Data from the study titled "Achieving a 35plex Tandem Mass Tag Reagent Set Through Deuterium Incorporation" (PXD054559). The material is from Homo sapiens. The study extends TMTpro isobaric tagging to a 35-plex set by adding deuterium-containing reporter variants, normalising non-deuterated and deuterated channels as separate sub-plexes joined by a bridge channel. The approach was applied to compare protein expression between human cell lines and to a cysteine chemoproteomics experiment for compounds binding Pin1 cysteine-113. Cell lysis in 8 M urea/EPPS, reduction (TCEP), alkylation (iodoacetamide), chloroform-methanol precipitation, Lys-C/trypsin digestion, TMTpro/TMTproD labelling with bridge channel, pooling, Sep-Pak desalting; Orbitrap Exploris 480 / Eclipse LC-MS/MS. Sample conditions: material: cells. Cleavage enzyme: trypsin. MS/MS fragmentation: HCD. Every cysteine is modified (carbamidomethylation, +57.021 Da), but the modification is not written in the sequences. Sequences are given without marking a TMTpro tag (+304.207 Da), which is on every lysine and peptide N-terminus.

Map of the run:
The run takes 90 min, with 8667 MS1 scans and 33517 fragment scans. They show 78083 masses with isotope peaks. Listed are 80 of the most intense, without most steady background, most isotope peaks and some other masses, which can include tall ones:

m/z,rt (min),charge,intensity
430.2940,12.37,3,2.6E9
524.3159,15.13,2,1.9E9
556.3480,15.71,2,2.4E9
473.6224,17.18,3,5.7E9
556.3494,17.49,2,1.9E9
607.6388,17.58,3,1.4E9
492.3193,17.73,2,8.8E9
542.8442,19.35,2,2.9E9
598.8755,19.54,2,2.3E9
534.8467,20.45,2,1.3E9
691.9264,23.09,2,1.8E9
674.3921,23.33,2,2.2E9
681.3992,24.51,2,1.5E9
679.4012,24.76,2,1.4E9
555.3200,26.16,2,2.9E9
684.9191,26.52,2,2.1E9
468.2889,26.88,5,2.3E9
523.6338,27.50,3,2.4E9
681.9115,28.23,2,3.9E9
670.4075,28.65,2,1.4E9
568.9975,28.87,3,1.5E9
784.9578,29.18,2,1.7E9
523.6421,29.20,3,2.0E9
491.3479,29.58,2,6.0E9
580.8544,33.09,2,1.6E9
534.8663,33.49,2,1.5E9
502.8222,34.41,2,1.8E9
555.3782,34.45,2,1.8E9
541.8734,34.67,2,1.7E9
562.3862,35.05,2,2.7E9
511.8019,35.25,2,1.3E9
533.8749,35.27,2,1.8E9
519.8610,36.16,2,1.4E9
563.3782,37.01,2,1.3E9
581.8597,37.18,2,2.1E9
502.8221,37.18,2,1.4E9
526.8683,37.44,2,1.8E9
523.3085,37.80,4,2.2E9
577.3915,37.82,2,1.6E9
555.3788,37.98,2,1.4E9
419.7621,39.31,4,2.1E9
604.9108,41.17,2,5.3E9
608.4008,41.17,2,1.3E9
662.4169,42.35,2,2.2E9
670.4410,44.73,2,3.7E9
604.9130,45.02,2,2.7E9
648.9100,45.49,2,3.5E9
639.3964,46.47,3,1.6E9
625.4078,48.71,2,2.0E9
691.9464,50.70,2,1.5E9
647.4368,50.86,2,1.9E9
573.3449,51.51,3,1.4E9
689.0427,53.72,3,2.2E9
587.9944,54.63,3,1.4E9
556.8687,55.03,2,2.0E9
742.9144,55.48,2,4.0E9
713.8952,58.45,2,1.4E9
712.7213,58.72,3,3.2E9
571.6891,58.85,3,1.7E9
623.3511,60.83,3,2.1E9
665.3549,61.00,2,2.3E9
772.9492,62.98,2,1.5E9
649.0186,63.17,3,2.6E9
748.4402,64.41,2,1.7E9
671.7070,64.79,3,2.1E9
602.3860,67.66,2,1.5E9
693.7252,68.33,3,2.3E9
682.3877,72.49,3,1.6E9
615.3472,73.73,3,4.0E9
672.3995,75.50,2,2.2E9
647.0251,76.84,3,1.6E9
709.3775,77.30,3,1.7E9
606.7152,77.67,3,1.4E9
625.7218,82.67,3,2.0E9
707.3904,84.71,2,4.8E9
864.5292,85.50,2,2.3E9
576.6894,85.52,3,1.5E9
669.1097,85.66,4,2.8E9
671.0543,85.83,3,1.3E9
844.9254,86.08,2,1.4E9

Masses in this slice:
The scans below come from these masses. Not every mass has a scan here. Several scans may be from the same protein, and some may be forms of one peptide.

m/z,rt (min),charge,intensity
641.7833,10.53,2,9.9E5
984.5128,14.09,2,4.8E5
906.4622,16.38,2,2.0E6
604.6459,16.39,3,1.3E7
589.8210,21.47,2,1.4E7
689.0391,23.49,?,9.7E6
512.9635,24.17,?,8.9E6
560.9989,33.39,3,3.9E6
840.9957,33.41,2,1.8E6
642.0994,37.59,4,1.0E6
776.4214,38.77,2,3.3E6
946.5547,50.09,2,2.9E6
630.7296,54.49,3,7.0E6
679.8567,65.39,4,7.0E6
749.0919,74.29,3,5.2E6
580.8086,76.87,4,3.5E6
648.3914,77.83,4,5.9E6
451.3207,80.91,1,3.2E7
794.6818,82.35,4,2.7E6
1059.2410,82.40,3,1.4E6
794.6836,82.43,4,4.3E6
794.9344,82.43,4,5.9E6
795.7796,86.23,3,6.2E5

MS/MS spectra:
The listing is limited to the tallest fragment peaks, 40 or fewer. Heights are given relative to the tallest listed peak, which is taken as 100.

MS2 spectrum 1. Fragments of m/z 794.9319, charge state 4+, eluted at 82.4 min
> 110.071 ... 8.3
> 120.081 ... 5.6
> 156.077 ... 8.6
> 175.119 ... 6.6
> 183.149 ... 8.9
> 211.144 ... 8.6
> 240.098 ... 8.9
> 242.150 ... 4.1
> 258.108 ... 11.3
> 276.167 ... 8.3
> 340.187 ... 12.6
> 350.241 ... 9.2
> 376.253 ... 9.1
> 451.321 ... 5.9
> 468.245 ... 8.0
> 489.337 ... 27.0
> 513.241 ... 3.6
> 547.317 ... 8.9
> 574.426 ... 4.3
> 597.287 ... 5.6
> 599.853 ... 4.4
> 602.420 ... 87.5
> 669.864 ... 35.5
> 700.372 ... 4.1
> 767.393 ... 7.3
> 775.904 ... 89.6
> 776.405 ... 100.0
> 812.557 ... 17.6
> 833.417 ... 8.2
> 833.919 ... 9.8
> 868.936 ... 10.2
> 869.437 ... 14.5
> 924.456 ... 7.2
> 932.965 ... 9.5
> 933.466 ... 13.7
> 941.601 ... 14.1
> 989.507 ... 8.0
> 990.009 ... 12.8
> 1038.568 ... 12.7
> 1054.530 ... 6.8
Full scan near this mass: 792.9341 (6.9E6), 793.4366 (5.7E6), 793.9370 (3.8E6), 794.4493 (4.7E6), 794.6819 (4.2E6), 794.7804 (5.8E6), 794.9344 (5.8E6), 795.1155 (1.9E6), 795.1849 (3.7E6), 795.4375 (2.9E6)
Candidate sequences:
1. ALLPLEQELQADPDSGRPLQGSLGPGGR isolated at M+1 (prob. 95%)
Protein: Peroxisome biogenesis factor 10 (PEX10, O60683)
Identified fragments: y1 at 175.119; y8 at 700.372; y11 at 1038.568; y14++ at 669.864; y16++ at 775.904; y17++ at 833.417; y18++ at 868.936; y19++ at 932.965; y20++ at 989.507; b1 at 376.253; b2 at 489.337; b3 at 602.420; b5 at 812.557; b6 at 941.601; y16-NH3++ at 767.393; y19-NH3++ at 924.456; a3 at 574.426; internal LP-CO at 183.149; internal LP at 211.144; internal EQ-H2O at 240.098; internal LQ at 242.150; internal EQ at 258.108; internal PLE at 340.187; internal PLEQ at 468.245; internal PDSGR at 513.241; internal PLEQE at 597.287; y16++ isotope at 776.405; y17++ isotope at 833.919; y18++ isotope at 869.437; y19++ isotope at 933.466; y20++ isotope at 990.009

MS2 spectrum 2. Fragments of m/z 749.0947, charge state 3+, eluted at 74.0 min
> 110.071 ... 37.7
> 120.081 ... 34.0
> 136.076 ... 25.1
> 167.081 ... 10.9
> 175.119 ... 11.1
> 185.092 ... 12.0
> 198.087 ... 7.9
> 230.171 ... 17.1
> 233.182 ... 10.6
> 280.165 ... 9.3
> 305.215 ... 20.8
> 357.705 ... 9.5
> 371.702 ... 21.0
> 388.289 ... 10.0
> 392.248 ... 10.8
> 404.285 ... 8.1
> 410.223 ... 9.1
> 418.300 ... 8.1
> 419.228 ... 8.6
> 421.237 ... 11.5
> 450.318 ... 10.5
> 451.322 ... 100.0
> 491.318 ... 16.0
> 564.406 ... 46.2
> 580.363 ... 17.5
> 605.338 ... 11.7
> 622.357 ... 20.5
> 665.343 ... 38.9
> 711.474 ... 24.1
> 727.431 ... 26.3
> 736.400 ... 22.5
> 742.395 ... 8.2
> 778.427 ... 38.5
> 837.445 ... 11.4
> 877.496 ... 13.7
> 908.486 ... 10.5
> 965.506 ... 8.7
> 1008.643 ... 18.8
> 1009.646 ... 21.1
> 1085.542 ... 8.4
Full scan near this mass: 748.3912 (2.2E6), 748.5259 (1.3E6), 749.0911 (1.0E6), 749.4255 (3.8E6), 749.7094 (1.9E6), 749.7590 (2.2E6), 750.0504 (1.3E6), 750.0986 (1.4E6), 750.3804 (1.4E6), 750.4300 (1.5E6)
Candidate sequences:
1. SVMNTAGNSAPSLFLK (prob. 90%)
Protein: CCR4-NOT transcription complex subunit 10 (CNOT10, Q9H9A5)
Identified fragments: y1 at 451.322; y2 at 564.406; y3 at 711.474; y6 at 1008.643; b1 at 392.248; b2 at 491.318; b3 at 622.357; b4 at 736.400; b5 at 837.445; b6 at 908.486; b7 at 965.506; internal PS-H2O at 167.081; internal PS at 185.092; imm F at 120.081; cleaved tag at 305.215; y6 isotope at 1009.646

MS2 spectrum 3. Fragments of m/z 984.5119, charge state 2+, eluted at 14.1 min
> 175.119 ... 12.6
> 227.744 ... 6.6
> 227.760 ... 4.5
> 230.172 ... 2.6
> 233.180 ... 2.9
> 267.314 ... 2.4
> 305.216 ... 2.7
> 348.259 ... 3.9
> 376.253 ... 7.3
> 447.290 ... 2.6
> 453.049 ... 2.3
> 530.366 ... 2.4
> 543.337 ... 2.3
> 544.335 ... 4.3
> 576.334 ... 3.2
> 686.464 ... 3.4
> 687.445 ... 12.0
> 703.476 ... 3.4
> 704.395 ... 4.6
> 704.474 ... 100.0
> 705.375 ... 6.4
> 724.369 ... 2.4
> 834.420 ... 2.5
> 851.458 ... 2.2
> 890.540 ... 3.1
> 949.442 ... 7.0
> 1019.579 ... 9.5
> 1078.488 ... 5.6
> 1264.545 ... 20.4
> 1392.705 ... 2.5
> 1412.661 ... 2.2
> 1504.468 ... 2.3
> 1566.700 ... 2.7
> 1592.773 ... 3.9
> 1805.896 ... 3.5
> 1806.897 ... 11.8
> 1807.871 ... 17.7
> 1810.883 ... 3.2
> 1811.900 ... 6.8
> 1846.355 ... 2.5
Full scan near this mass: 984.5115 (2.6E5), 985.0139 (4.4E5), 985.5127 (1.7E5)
Candidate sequences:
1. AAEEEDEADPKR (prob. 99%)
Protein: Parathymosin (PTMS, P20962)
Identified fragments: y1 at 175.119; y3 at 704.474; y5 at 890.540; y6 at 1019.579; y9 at 1392.705; y11 at 1592.773; b1 at 376.253; b2 at 447.290; b3 at 576.334; b4 at 705.375; b5 at 834.420; b6 at 949.442; b7 at 1078.488; b9 at 1264.545; y3-H2O at 686.464; y3-NH3 at 687.445; a1 at 348.259; internal PK at 530.366; cleaved tag at 305.216

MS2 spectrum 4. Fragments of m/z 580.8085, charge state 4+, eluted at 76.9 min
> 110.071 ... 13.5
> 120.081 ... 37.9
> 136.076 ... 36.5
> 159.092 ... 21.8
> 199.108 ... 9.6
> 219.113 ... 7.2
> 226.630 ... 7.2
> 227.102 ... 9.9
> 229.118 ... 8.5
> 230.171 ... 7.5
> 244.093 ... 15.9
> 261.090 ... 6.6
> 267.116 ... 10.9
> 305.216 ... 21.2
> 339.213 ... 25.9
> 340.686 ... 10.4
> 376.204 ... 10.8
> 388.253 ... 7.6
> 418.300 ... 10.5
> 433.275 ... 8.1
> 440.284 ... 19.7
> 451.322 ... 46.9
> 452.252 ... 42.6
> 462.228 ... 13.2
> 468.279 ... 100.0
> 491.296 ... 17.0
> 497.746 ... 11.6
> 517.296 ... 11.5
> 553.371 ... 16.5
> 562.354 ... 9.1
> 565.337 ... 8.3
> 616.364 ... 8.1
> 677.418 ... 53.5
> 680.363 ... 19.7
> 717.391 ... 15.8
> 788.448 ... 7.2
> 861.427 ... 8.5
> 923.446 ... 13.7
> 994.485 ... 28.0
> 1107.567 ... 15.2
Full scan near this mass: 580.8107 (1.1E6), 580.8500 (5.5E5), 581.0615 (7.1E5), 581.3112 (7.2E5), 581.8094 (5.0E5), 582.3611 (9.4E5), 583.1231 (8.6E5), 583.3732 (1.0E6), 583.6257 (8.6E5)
Candidate sequences:
1. M[Oxidation]IDAGDALIYMEPEK (prob. 99%)
Protein: Leucine--tRNA ligase, cytoplasmic (LARS1, Q9P2J5)
Identified fragments: y1 at 451.322; y3 at 677.418; y3++ at 339.213; b1 at 452.252; b2 at 565.337; b3 at 680.363; b6 at 923.446; b7 at 994.485; b8 at 1107.567; y2-H2O at 562.354; y4-H2O at 788.448; b3-CH4SO at 616.364; internal EP-CO at 199.108; internal EP at 227.102; internal ID at 229.118; internal DAG at 244.093; internal ME at 261.090; imm Y at 136.076; cleaved tag at 305.216

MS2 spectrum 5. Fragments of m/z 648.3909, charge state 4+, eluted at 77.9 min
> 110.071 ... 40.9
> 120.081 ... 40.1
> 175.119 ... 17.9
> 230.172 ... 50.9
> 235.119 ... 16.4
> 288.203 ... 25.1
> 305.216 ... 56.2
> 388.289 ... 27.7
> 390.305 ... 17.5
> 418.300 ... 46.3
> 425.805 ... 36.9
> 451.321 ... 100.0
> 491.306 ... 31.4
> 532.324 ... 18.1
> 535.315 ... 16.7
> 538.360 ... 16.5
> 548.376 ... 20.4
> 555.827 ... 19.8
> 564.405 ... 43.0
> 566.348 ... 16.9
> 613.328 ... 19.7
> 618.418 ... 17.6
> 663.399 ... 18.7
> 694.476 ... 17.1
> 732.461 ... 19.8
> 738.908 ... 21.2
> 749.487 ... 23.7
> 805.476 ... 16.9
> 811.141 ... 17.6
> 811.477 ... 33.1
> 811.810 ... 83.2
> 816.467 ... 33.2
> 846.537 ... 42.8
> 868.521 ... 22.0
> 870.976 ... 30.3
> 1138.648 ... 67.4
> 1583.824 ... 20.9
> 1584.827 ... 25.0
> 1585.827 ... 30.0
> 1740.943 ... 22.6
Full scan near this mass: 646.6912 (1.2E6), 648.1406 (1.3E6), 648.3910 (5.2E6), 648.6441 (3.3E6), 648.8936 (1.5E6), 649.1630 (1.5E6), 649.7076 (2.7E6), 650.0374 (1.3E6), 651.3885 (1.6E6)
Candidate sequences:
1. LKPQYLEELPGQLK and a sodium ion in place of a proton (+21.982 Da), position not fixed by the fragments (prob. 90%)
Protein: Glutathione S-transferase Mu 3 (GSTM3, P21266)
Identified fragments: y1 at 451.321; y2 at 564.405; y4 at 749.487; y5 at 846.537; y7++ at 555.827; y12 at 1740.943; y12++ at 870.976; b1 at 418.300; b2++ at 425.805; b4++ at 538.360; b8++ at 816.467; y4-NH3 at 732.461; a1 at 390.305; cleaved tag at 305.216

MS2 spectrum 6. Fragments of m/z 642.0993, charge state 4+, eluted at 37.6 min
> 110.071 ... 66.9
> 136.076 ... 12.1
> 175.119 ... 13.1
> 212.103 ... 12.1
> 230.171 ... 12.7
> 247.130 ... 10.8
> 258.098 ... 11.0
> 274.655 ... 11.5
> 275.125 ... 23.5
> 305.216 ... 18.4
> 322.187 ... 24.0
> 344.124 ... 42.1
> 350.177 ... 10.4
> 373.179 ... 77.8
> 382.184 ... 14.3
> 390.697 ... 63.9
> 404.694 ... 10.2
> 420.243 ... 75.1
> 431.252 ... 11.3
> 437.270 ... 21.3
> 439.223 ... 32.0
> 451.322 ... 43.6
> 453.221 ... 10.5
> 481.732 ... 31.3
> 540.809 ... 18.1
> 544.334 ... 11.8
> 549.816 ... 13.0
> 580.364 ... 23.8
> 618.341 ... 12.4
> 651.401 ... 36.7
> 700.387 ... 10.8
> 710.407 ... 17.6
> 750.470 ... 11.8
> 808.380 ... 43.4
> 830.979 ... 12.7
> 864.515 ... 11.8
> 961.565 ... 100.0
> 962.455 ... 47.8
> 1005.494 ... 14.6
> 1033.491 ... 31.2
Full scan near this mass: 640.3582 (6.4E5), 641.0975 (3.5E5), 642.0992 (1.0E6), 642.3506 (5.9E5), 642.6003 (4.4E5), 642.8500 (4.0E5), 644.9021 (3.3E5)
Candidate sequences:
1. DQN[Ammonia-loss]YPGAIAIHHPNVAEK (prob. 65%)
2. DQ[Ammonia-loss]NYPGAIAIHHPNVAEK (prob. 10%)
3. anything else (prob. 25%)
Same sequence; the site is what is uncertain.
Protein: Protease 1 (P15636, Achromobacter lyticus), a common contaminant, if the peptide is right
Identified fragments (top candidate): y1 at 451.322; y2 at 580.364; y3 at 651.401; y4 at 750.470; y5 at 864.515; y6 at 961.565; y7++ at 549.816; y8++ at 618.341; y10++ at 710.407; y13++ at 830.979; b1 at 420.243; b4 at 808.380; b6 at 962.455; b7 at 1033.491; y7-H2O++ at 540.809; a7 at 1005.494; internal PN at 212.103; internal HH-CO at 247.130; internal HH at 275.125; internal AIH at 322.187; imm H at 110.071; imm Y at 136.076; cleaved tag at 305.216

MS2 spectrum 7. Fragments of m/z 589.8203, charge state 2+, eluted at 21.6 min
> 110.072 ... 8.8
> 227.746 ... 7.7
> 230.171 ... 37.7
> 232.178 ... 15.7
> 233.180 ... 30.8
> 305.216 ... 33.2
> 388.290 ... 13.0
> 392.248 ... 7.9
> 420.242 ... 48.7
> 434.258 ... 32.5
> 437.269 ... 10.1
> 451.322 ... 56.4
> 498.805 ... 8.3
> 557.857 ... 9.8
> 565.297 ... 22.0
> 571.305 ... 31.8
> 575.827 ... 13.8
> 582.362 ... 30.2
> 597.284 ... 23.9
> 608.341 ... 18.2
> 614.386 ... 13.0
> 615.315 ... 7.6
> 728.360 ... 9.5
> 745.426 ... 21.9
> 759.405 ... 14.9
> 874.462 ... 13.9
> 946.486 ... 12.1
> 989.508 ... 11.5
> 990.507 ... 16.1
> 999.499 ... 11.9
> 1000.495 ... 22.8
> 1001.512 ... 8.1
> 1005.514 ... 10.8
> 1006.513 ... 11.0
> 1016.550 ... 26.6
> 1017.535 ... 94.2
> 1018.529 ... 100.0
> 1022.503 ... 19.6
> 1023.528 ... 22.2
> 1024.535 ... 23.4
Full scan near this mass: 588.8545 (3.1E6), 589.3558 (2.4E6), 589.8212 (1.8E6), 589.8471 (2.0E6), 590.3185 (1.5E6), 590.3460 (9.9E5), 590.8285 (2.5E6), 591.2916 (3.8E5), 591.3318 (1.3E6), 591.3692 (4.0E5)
Candidate sequences: no reliable match

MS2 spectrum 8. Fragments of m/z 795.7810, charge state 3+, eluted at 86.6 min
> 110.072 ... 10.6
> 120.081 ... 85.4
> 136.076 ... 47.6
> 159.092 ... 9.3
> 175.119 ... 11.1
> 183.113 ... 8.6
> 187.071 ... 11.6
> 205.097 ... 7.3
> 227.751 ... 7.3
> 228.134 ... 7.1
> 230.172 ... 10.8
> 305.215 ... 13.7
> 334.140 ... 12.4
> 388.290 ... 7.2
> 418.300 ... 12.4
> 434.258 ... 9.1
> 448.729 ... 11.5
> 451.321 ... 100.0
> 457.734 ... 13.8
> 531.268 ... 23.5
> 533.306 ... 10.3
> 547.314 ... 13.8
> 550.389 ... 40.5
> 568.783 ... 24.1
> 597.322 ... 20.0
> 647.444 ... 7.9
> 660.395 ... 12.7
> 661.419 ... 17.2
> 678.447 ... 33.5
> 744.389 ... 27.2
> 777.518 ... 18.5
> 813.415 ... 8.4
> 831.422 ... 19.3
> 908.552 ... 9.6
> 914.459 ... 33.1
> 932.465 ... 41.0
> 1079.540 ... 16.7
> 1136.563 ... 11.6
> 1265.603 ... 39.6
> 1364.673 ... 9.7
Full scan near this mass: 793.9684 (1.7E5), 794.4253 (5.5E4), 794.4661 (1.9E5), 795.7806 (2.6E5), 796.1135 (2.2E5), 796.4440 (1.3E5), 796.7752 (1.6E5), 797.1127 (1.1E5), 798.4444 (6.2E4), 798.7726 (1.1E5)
Candidate sequences:
1. EYFSTFGEVLMVQVK (prob. 90%)
Protein: TAR DNA-binding protein 43 (TARDBP, Q13148)
Identified fragments: y1 at 451.321; y2 at 550.389; y3 at 678.447; y4 at 777.518; y5 at 908.552; b1 at 434.258; b2 at 597.322; b3 at 744.389; b4 at 831.422; b5 at 932.465; b6 at 1079.540; b7 at 1136.563; b8 at 1265.603; b9 at 1364.673; y3-NH3 at 661.419; b4-H2O at 813.415; b5-H2O at 914.459; internal GE at 187.071; internal FG at 205.097; internal VQ at 228.134; internal FGE at 334.140; imm F at 120.081; imm Y at 136.076; cleaved tag at 305.215

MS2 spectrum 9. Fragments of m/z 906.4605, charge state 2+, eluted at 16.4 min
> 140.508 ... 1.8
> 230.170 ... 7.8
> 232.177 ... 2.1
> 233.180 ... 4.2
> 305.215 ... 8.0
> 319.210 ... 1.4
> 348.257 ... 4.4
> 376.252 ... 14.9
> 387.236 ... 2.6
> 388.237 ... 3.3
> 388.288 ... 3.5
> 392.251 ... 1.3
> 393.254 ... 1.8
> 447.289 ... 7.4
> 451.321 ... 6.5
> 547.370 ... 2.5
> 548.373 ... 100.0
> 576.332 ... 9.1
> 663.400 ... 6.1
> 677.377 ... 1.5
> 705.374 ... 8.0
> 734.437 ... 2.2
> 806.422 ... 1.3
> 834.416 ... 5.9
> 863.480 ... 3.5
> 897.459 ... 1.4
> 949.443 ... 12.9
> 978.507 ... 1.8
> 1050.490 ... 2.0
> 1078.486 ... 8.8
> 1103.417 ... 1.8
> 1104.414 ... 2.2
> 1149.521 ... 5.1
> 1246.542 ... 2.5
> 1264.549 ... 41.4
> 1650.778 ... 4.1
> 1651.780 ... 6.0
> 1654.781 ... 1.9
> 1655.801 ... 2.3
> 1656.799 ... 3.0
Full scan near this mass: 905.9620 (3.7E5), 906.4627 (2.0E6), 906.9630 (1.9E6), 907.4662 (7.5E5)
Compared with scan 3, the neutral mass is about 156.10 Da lighter. The peaks in common include that scan's b1, b2, b3, b4, b5, b6, b7 and b9. Shifted by that mass: that scan's y3 to 548.373 (y2 here), y5 to 734.437 (y4 here), y6 to 863.480 (y5 here).
Candidate sequences:
1. AAEEEDEADPK (prob. 99%)
Protein: Parathymosin (PTMS, P20962)
Identified fragments: y1 at 451.321; y2 at 548.373; y3 at 663.400; y4 at 734.437; y5 at 863.480; y6 at 978.507; b1 at 376.252; b2 at 447.289; b3 at 576.332; b4 at 705.374; b5 at 834.416; b6 at 949.443; b7 at 1078.486; b8 at 1149.521; b9 at 1264.549; b9-H2O at 1246.542; a1 at 348.257; a4 at 677.377; a5 at 806.422; a7 at 1050.490; precursor-H2O++ at 897.459; cleaved tag at 305.215

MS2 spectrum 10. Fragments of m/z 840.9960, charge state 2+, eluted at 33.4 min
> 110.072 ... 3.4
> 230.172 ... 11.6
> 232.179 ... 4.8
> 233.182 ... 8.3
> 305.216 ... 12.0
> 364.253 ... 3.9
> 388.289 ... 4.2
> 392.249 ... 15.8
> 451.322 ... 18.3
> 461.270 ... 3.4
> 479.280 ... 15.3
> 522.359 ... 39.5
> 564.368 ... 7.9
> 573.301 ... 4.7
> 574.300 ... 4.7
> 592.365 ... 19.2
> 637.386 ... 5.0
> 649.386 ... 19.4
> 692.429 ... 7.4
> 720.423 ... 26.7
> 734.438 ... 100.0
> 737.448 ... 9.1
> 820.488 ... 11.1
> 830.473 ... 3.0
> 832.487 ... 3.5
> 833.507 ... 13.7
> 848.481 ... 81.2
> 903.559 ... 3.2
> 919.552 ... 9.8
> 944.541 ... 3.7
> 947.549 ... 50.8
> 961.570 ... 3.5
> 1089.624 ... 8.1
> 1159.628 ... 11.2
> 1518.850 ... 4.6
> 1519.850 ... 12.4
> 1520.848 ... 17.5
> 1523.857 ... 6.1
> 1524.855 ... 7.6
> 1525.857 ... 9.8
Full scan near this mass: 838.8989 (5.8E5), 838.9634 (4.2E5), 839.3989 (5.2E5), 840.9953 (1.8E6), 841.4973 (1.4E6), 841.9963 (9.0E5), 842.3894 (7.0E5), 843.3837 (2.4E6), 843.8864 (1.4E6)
Candidate sequences:
1. SSLGAQVPDAK (prob. 99%)
Protein: Dolichyl-diphosphooligosaccharide--protein glycosyltransferase subunit 2 (RPN2, P04844)
Identified fragments: y1 at 451.322; y2 at 522.359; y3 at 637.386; y4 at 734.438; y5 at 833.507; y6 at 961.570; y8 at 1089.624; b1 at 392.249; b2 at 479.280; b3 at 592.365; b4 at 649.386; b5 at 720.423; b6 at 848.481; b7 at 947.549; b9 at 1159.628; y6-NH3 at 944.541; b2-H2O at 461.270; b6-H2O at 830.473; a1 at 364.253; a3 at 564.368; a5 at 692.429; a6 at 820.488; a7 at 919.552; precursor-NH3++ at 832.487; cleaved tag at 305.216

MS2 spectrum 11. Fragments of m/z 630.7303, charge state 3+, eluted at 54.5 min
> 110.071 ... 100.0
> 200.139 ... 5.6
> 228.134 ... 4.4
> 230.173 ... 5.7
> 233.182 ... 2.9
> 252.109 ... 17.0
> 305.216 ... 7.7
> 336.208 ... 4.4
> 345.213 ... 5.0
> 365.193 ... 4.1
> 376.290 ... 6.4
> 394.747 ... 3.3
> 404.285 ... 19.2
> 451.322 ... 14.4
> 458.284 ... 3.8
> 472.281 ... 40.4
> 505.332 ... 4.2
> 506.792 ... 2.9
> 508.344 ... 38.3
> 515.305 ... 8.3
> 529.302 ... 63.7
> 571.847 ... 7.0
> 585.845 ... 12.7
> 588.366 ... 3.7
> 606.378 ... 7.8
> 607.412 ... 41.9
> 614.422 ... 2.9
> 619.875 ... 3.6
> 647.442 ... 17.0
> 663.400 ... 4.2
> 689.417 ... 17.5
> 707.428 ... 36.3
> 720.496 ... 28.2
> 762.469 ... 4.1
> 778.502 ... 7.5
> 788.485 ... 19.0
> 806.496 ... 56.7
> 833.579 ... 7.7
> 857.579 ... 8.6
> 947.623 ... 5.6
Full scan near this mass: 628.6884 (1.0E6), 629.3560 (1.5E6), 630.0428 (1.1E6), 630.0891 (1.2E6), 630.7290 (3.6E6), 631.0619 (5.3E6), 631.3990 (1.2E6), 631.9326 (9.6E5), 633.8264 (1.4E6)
Candidate sequences:
1. VTTTVHNIIVGK (prob. 99%)
Protein: Oxysterol-binding protein 1 (OSBP, P22059)
Identified fragments: y1 at 451.322; y2 at 508.344; y3 at 607.412; y4 at 720.496; y5 at 833.579; y6 at 947.623; b1 at 404.285; b2 at 505.332; b3 at 606.378; b4 at 707.428; b5 at 806.496; b6++ at 472.281; b7++ at 529.302; b8++ at 585.845; b3-H2O at 588.366; b4-H2O at 689.417; b5-H2O at 788.485; a1 at 376.290; a5 at 778.502; internal NI-CO at 200.139; internal NI at 228.134; internal HN at 252.109; internal HNI at 365.193; imm H at 110.071; cleaved tag at 305.216

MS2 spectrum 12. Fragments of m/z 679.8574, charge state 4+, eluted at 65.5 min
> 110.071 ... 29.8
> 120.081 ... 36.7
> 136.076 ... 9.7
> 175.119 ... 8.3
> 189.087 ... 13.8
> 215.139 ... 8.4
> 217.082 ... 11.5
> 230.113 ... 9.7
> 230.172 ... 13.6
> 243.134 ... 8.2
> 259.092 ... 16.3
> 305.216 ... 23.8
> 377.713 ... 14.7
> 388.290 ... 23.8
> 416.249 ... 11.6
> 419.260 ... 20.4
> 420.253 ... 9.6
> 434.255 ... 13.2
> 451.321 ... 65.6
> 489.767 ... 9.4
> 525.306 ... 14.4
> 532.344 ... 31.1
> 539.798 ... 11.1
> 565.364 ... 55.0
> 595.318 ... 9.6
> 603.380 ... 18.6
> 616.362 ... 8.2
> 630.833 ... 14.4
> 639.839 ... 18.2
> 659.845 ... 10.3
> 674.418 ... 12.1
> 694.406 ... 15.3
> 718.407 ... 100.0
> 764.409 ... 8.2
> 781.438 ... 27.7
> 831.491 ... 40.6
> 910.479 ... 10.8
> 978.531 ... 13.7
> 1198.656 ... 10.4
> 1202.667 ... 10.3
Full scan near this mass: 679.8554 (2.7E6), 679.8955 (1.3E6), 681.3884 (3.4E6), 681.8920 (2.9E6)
Candidate sequences:
1. NIADLM[Oxidation]TQAGVEELESENK isolated at M+1 (prob. 99%)
Protein: Heat shock factor-binding protein 1 (HSBP1, O75506)
Identified fragments: y1 at 451.321; y2 at 565.364; y3 at 694.406; y4 at 781.438; y5 at 910.479; b1 at 419.260; b2 at 532.344; b3 at 603.380; b4 at 718.407; b5 at 831.491; b6 at 978.531; y4-NH3 at 764.409; internal ES-CO at 189.087; internal EL-CO at 215.139; internal ES at 217.082; internal TQ at 230.113; internal EL at 243.134; internal EE at 259.092; cleaved tag at 305.216

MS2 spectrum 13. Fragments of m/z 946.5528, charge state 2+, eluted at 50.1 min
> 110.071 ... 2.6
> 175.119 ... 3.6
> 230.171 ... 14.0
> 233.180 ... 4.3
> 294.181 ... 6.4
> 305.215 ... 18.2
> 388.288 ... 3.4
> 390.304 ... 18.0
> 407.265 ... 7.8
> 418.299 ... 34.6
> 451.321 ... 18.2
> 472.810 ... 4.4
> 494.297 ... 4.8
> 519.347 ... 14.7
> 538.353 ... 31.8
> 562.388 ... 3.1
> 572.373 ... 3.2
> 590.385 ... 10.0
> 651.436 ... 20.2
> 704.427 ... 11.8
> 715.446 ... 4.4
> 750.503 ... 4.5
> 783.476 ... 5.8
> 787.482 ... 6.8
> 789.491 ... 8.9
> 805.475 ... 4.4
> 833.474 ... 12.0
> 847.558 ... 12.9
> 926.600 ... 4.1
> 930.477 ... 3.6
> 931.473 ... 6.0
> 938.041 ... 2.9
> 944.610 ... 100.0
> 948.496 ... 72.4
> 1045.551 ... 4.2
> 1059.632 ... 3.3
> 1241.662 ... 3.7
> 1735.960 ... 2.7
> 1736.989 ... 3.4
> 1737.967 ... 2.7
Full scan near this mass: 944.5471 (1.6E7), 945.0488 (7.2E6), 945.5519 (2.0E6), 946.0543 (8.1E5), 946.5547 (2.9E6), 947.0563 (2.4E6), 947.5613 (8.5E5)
Candidate sequences:
1. ITANEDPPVISK (prob. 99%)
Protein: Centrosome-associated protein 350 (CEP350, Q5VT06)
Identified fragments: y1 at 451.321; y2 at 538.353; y3 at 651.436; y4 at 750.503; y5 at 847.558; y6 at 944.610; y6++ at 472.810; y7 at 1059.632; b1 at 418.299; b2 at 519.347; b3 at 590.385; b4 at 704.427; b5 at 833.474; b6 at 948.496; b7 at 1045.551; b9 at 1241.662; y6-H2O at 926.600; b3-H2O at 572.373; b6-H2O at 930.477; b6-NH3 at 931.473; a1 at 390.304; a3 at 562.388; a5 at 805.475; precursor-NH3++ at 938.041; internal PPV at 294.181; internal PPVI at 407.265; internal PPVIS at 494.297; cleaved tag at 305.215

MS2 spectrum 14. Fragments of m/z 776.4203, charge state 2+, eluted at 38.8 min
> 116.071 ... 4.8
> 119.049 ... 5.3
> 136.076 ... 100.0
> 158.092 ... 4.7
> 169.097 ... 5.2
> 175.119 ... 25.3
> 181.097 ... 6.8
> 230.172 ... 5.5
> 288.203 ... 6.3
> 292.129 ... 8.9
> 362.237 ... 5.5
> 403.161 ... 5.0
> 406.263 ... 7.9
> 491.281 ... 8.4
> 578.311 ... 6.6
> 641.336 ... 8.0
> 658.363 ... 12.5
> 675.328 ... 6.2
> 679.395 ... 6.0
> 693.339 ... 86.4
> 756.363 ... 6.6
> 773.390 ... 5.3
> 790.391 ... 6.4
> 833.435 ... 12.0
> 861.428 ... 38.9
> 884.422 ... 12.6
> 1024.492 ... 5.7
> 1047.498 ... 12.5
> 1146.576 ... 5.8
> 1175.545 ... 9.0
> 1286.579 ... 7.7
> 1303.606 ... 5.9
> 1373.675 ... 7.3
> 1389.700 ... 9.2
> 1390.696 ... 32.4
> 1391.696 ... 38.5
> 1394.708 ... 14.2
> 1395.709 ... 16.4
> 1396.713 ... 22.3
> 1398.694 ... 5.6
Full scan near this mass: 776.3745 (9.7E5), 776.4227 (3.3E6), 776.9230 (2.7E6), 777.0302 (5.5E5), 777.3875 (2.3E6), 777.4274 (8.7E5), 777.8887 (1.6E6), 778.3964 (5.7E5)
Candidate sequences:
1. TVSSYSTTVFR (prob. 75%)
2. anything else (prob. 25%)
Protein: Oxysterol-binding protein 1 (OSBP, P22059), if the peptide is right
Identified fragments: y1 at 175.119; y9 at 1047.498; y10 at 1146.576; b1 at 406.263; b4 at 679.395; y1-NH3 at 158.092; imm Y at 136.076

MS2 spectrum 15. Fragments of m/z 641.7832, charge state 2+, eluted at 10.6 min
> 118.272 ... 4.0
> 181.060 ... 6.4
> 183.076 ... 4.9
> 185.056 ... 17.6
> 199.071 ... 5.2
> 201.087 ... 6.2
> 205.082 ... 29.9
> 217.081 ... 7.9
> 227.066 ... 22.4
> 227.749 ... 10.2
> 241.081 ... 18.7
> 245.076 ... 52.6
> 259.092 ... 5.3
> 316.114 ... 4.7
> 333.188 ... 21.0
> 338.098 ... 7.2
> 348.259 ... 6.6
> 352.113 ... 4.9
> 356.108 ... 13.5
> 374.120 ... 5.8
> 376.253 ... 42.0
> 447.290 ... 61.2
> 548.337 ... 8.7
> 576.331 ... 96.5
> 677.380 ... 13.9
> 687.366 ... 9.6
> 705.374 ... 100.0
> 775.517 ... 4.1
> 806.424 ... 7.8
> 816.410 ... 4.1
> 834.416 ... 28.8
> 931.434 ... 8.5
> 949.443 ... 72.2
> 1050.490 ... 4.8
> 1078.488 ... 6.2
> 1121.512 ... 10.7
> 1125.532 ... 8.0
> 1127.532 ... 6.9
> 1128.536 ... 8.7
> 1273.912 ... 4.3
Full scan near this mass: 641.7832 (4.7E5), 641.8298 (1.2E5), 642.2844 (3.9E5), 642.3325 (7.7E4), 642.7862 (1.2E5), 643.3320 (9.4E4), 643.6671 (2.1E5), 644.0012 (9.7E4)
Against scan 9, this peptide measures about 529.35 Da lighter. The peaks in common include that scan's b1, b2, b3, b4, b5, b6 and b7. Moved by the same mass: that scan's y4 to 205.082 (y2 here).
Candidate sequences:
1. AAEEEDEAD (prob. 99%)
Protein: Parathymosin (PTMS, P20962)
Identified fragments: y2 at 205.082; b1 at 376.253; b2 at 447.290; b3 at 576.331; b4 at 705.374; b5 at 834.416; b6 at 949.443; b7 at 1078.488; y3-H2O at 316.114; b4-H2O at 687.366; b5-H2O at 816.410; b6-H2O at 931.434; a1 at 348.259; a3 at 548.337; a4 at 677.380; a5 at 806.424; a7 at 1050.490; internal AE-H2O at 183.076; internal AE at 201.087; internal ED-CO at 217.081; internal ED-H2O at 227.066; internal EE-H2O at 241.081; internal ED at 245.076; internal EE at 259.092; internal EED-H2O at 356.108; internal EED at 374.120

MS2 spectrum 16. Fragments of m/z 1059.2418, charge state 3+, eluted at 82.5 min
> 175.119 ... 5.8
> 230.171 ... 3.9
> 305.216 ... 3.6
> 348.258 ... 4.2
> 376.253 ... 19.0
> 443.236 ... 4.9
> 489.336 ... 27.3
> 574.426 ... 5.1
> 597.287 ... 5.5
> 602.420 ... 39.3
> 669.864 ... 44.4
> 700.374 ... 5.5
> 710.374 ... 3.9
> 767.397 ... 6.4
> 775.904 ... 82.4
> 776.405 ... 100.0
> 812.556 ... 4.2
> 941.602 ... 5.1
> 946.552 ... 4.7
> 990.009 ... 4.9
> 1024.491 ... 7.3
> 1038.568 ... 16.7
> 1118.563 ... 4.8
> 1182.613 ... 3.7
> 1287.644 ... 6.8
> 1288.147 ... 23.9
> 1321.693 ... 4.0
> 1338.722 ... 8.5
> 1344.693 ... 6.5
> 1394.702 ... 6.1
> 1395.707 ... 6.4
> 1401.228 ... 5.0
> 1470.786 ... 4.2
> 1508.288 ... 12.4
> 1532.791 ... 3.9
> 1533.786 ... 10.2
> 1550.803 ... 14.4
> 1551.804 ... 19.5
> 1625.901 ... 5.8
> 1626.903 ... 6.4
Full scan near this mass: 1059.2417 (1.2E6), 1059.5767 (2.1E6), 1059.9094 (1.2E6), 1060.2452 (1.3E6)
Candidate sequences:
1. ALLPLEQELQADPDSGRPLQGSLGPGGR (prob. 90%)
Protein: Peroxisome biogenesis factor 10 (PEX10, O60683)
Identified fragments: y1 at 175.119; y5 at 443.236; y8 at 700.374; y11 at 1038.568; y14 at 1338.722; y14++ at 669.864; y16 at 1550.803; y16++ at 775.904; y25++ at 1287.644; b1 at 376.253; b2 at 489.336; b3 at 602.420; b5 at 812.556; b6 at 941.602; b12 at 1625.901; y14-NH3 at 1321.693; y16-H2O at 1532.791; y16-NH3 at 1533.786; y16-NH3++ at 767.397; a1 at 348.258; a3 at 574.426; internal PLEQE at 597.287; internal PLEQEL at 710.374; cleaved tag at 305.216; y16++ isotope at 776.405; y16 isotope at 1551.804; b12 isotope at 1626.903

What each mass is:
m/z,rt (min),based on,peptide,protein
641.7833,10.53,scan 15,AAEEEDEAD,PTMS
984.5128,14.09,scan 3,AAEEEDEADPKR,PTMS
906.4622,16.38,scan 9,AAEEEDEADPK,PTMS
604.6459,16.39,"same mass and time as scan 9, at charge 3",AAEEEDEADPK,PTMS
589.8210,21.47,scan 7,no label,-
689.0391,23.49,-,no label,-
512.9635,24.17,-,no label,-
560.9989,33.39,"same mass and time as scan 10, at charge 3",SSLGAQVPDAK,RPN2
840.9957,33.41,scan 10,SSLGAQVPDAK,RPN2
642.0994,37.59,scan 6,DQN[Ammonia-loss]YPGAIAIHHPNVAEK (uncertain),"Protease 1 (P15636) of Achromobacter lyticus, a contaminant, if the peptide is right"
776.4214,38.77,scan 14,TVSSYSTTVFR (uncertain),"OSBP, if the peptide is right"
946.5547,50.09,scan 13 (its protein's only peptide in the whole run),ITANEDPPVISK,CEP350 (rests on one peptide)
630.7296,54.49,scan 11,VTTTVHNIIVGK,OSBP
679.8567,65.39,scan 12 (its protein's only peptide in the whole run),NIADLM[Oxidation]TQAGVEELESENK isolated at M+1,HSBP1 (rests on one peptide)
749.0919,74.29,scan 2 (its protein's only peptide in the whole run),SVMNTAGNSAPSLFLK,CNOT10 (rests on one peptide)
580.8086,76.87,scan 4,M[Oxidation]IDAGDALIYMEPEK,LARS1
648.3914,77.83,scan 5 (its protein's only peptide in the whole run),"LKPQYLEELPGQLK plus a sodium ion in place of a proton (+21.982 Da), site not determined",GSTM3 (rests on one peptide)
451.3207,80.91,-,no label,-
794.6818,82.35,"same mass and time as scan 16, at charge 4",ALLPLEQELQADPDSGRPLQGSLGPGGR,PEX10
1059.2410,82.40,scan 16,ALLPLEQELQADPDSGRPLQGSLGPGGR,PEX10
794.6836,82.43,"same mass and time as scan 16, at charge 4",ALLPLEQELQADPDSGRPLQGSLGPGGR,PEX10
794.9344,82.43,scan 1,ALLPLEQELQADPDSGRPLQGSLGPGGR isolated at M+1,PEX10
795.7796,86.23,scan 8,EYFSTFGEVLMVQVK,TARDBP

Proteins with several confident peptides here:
- Scans 3, 9 and 15: 3 peptides of Parathymosin (PTMS, P20962). These scans cover residues 82-93 of its 102 residues.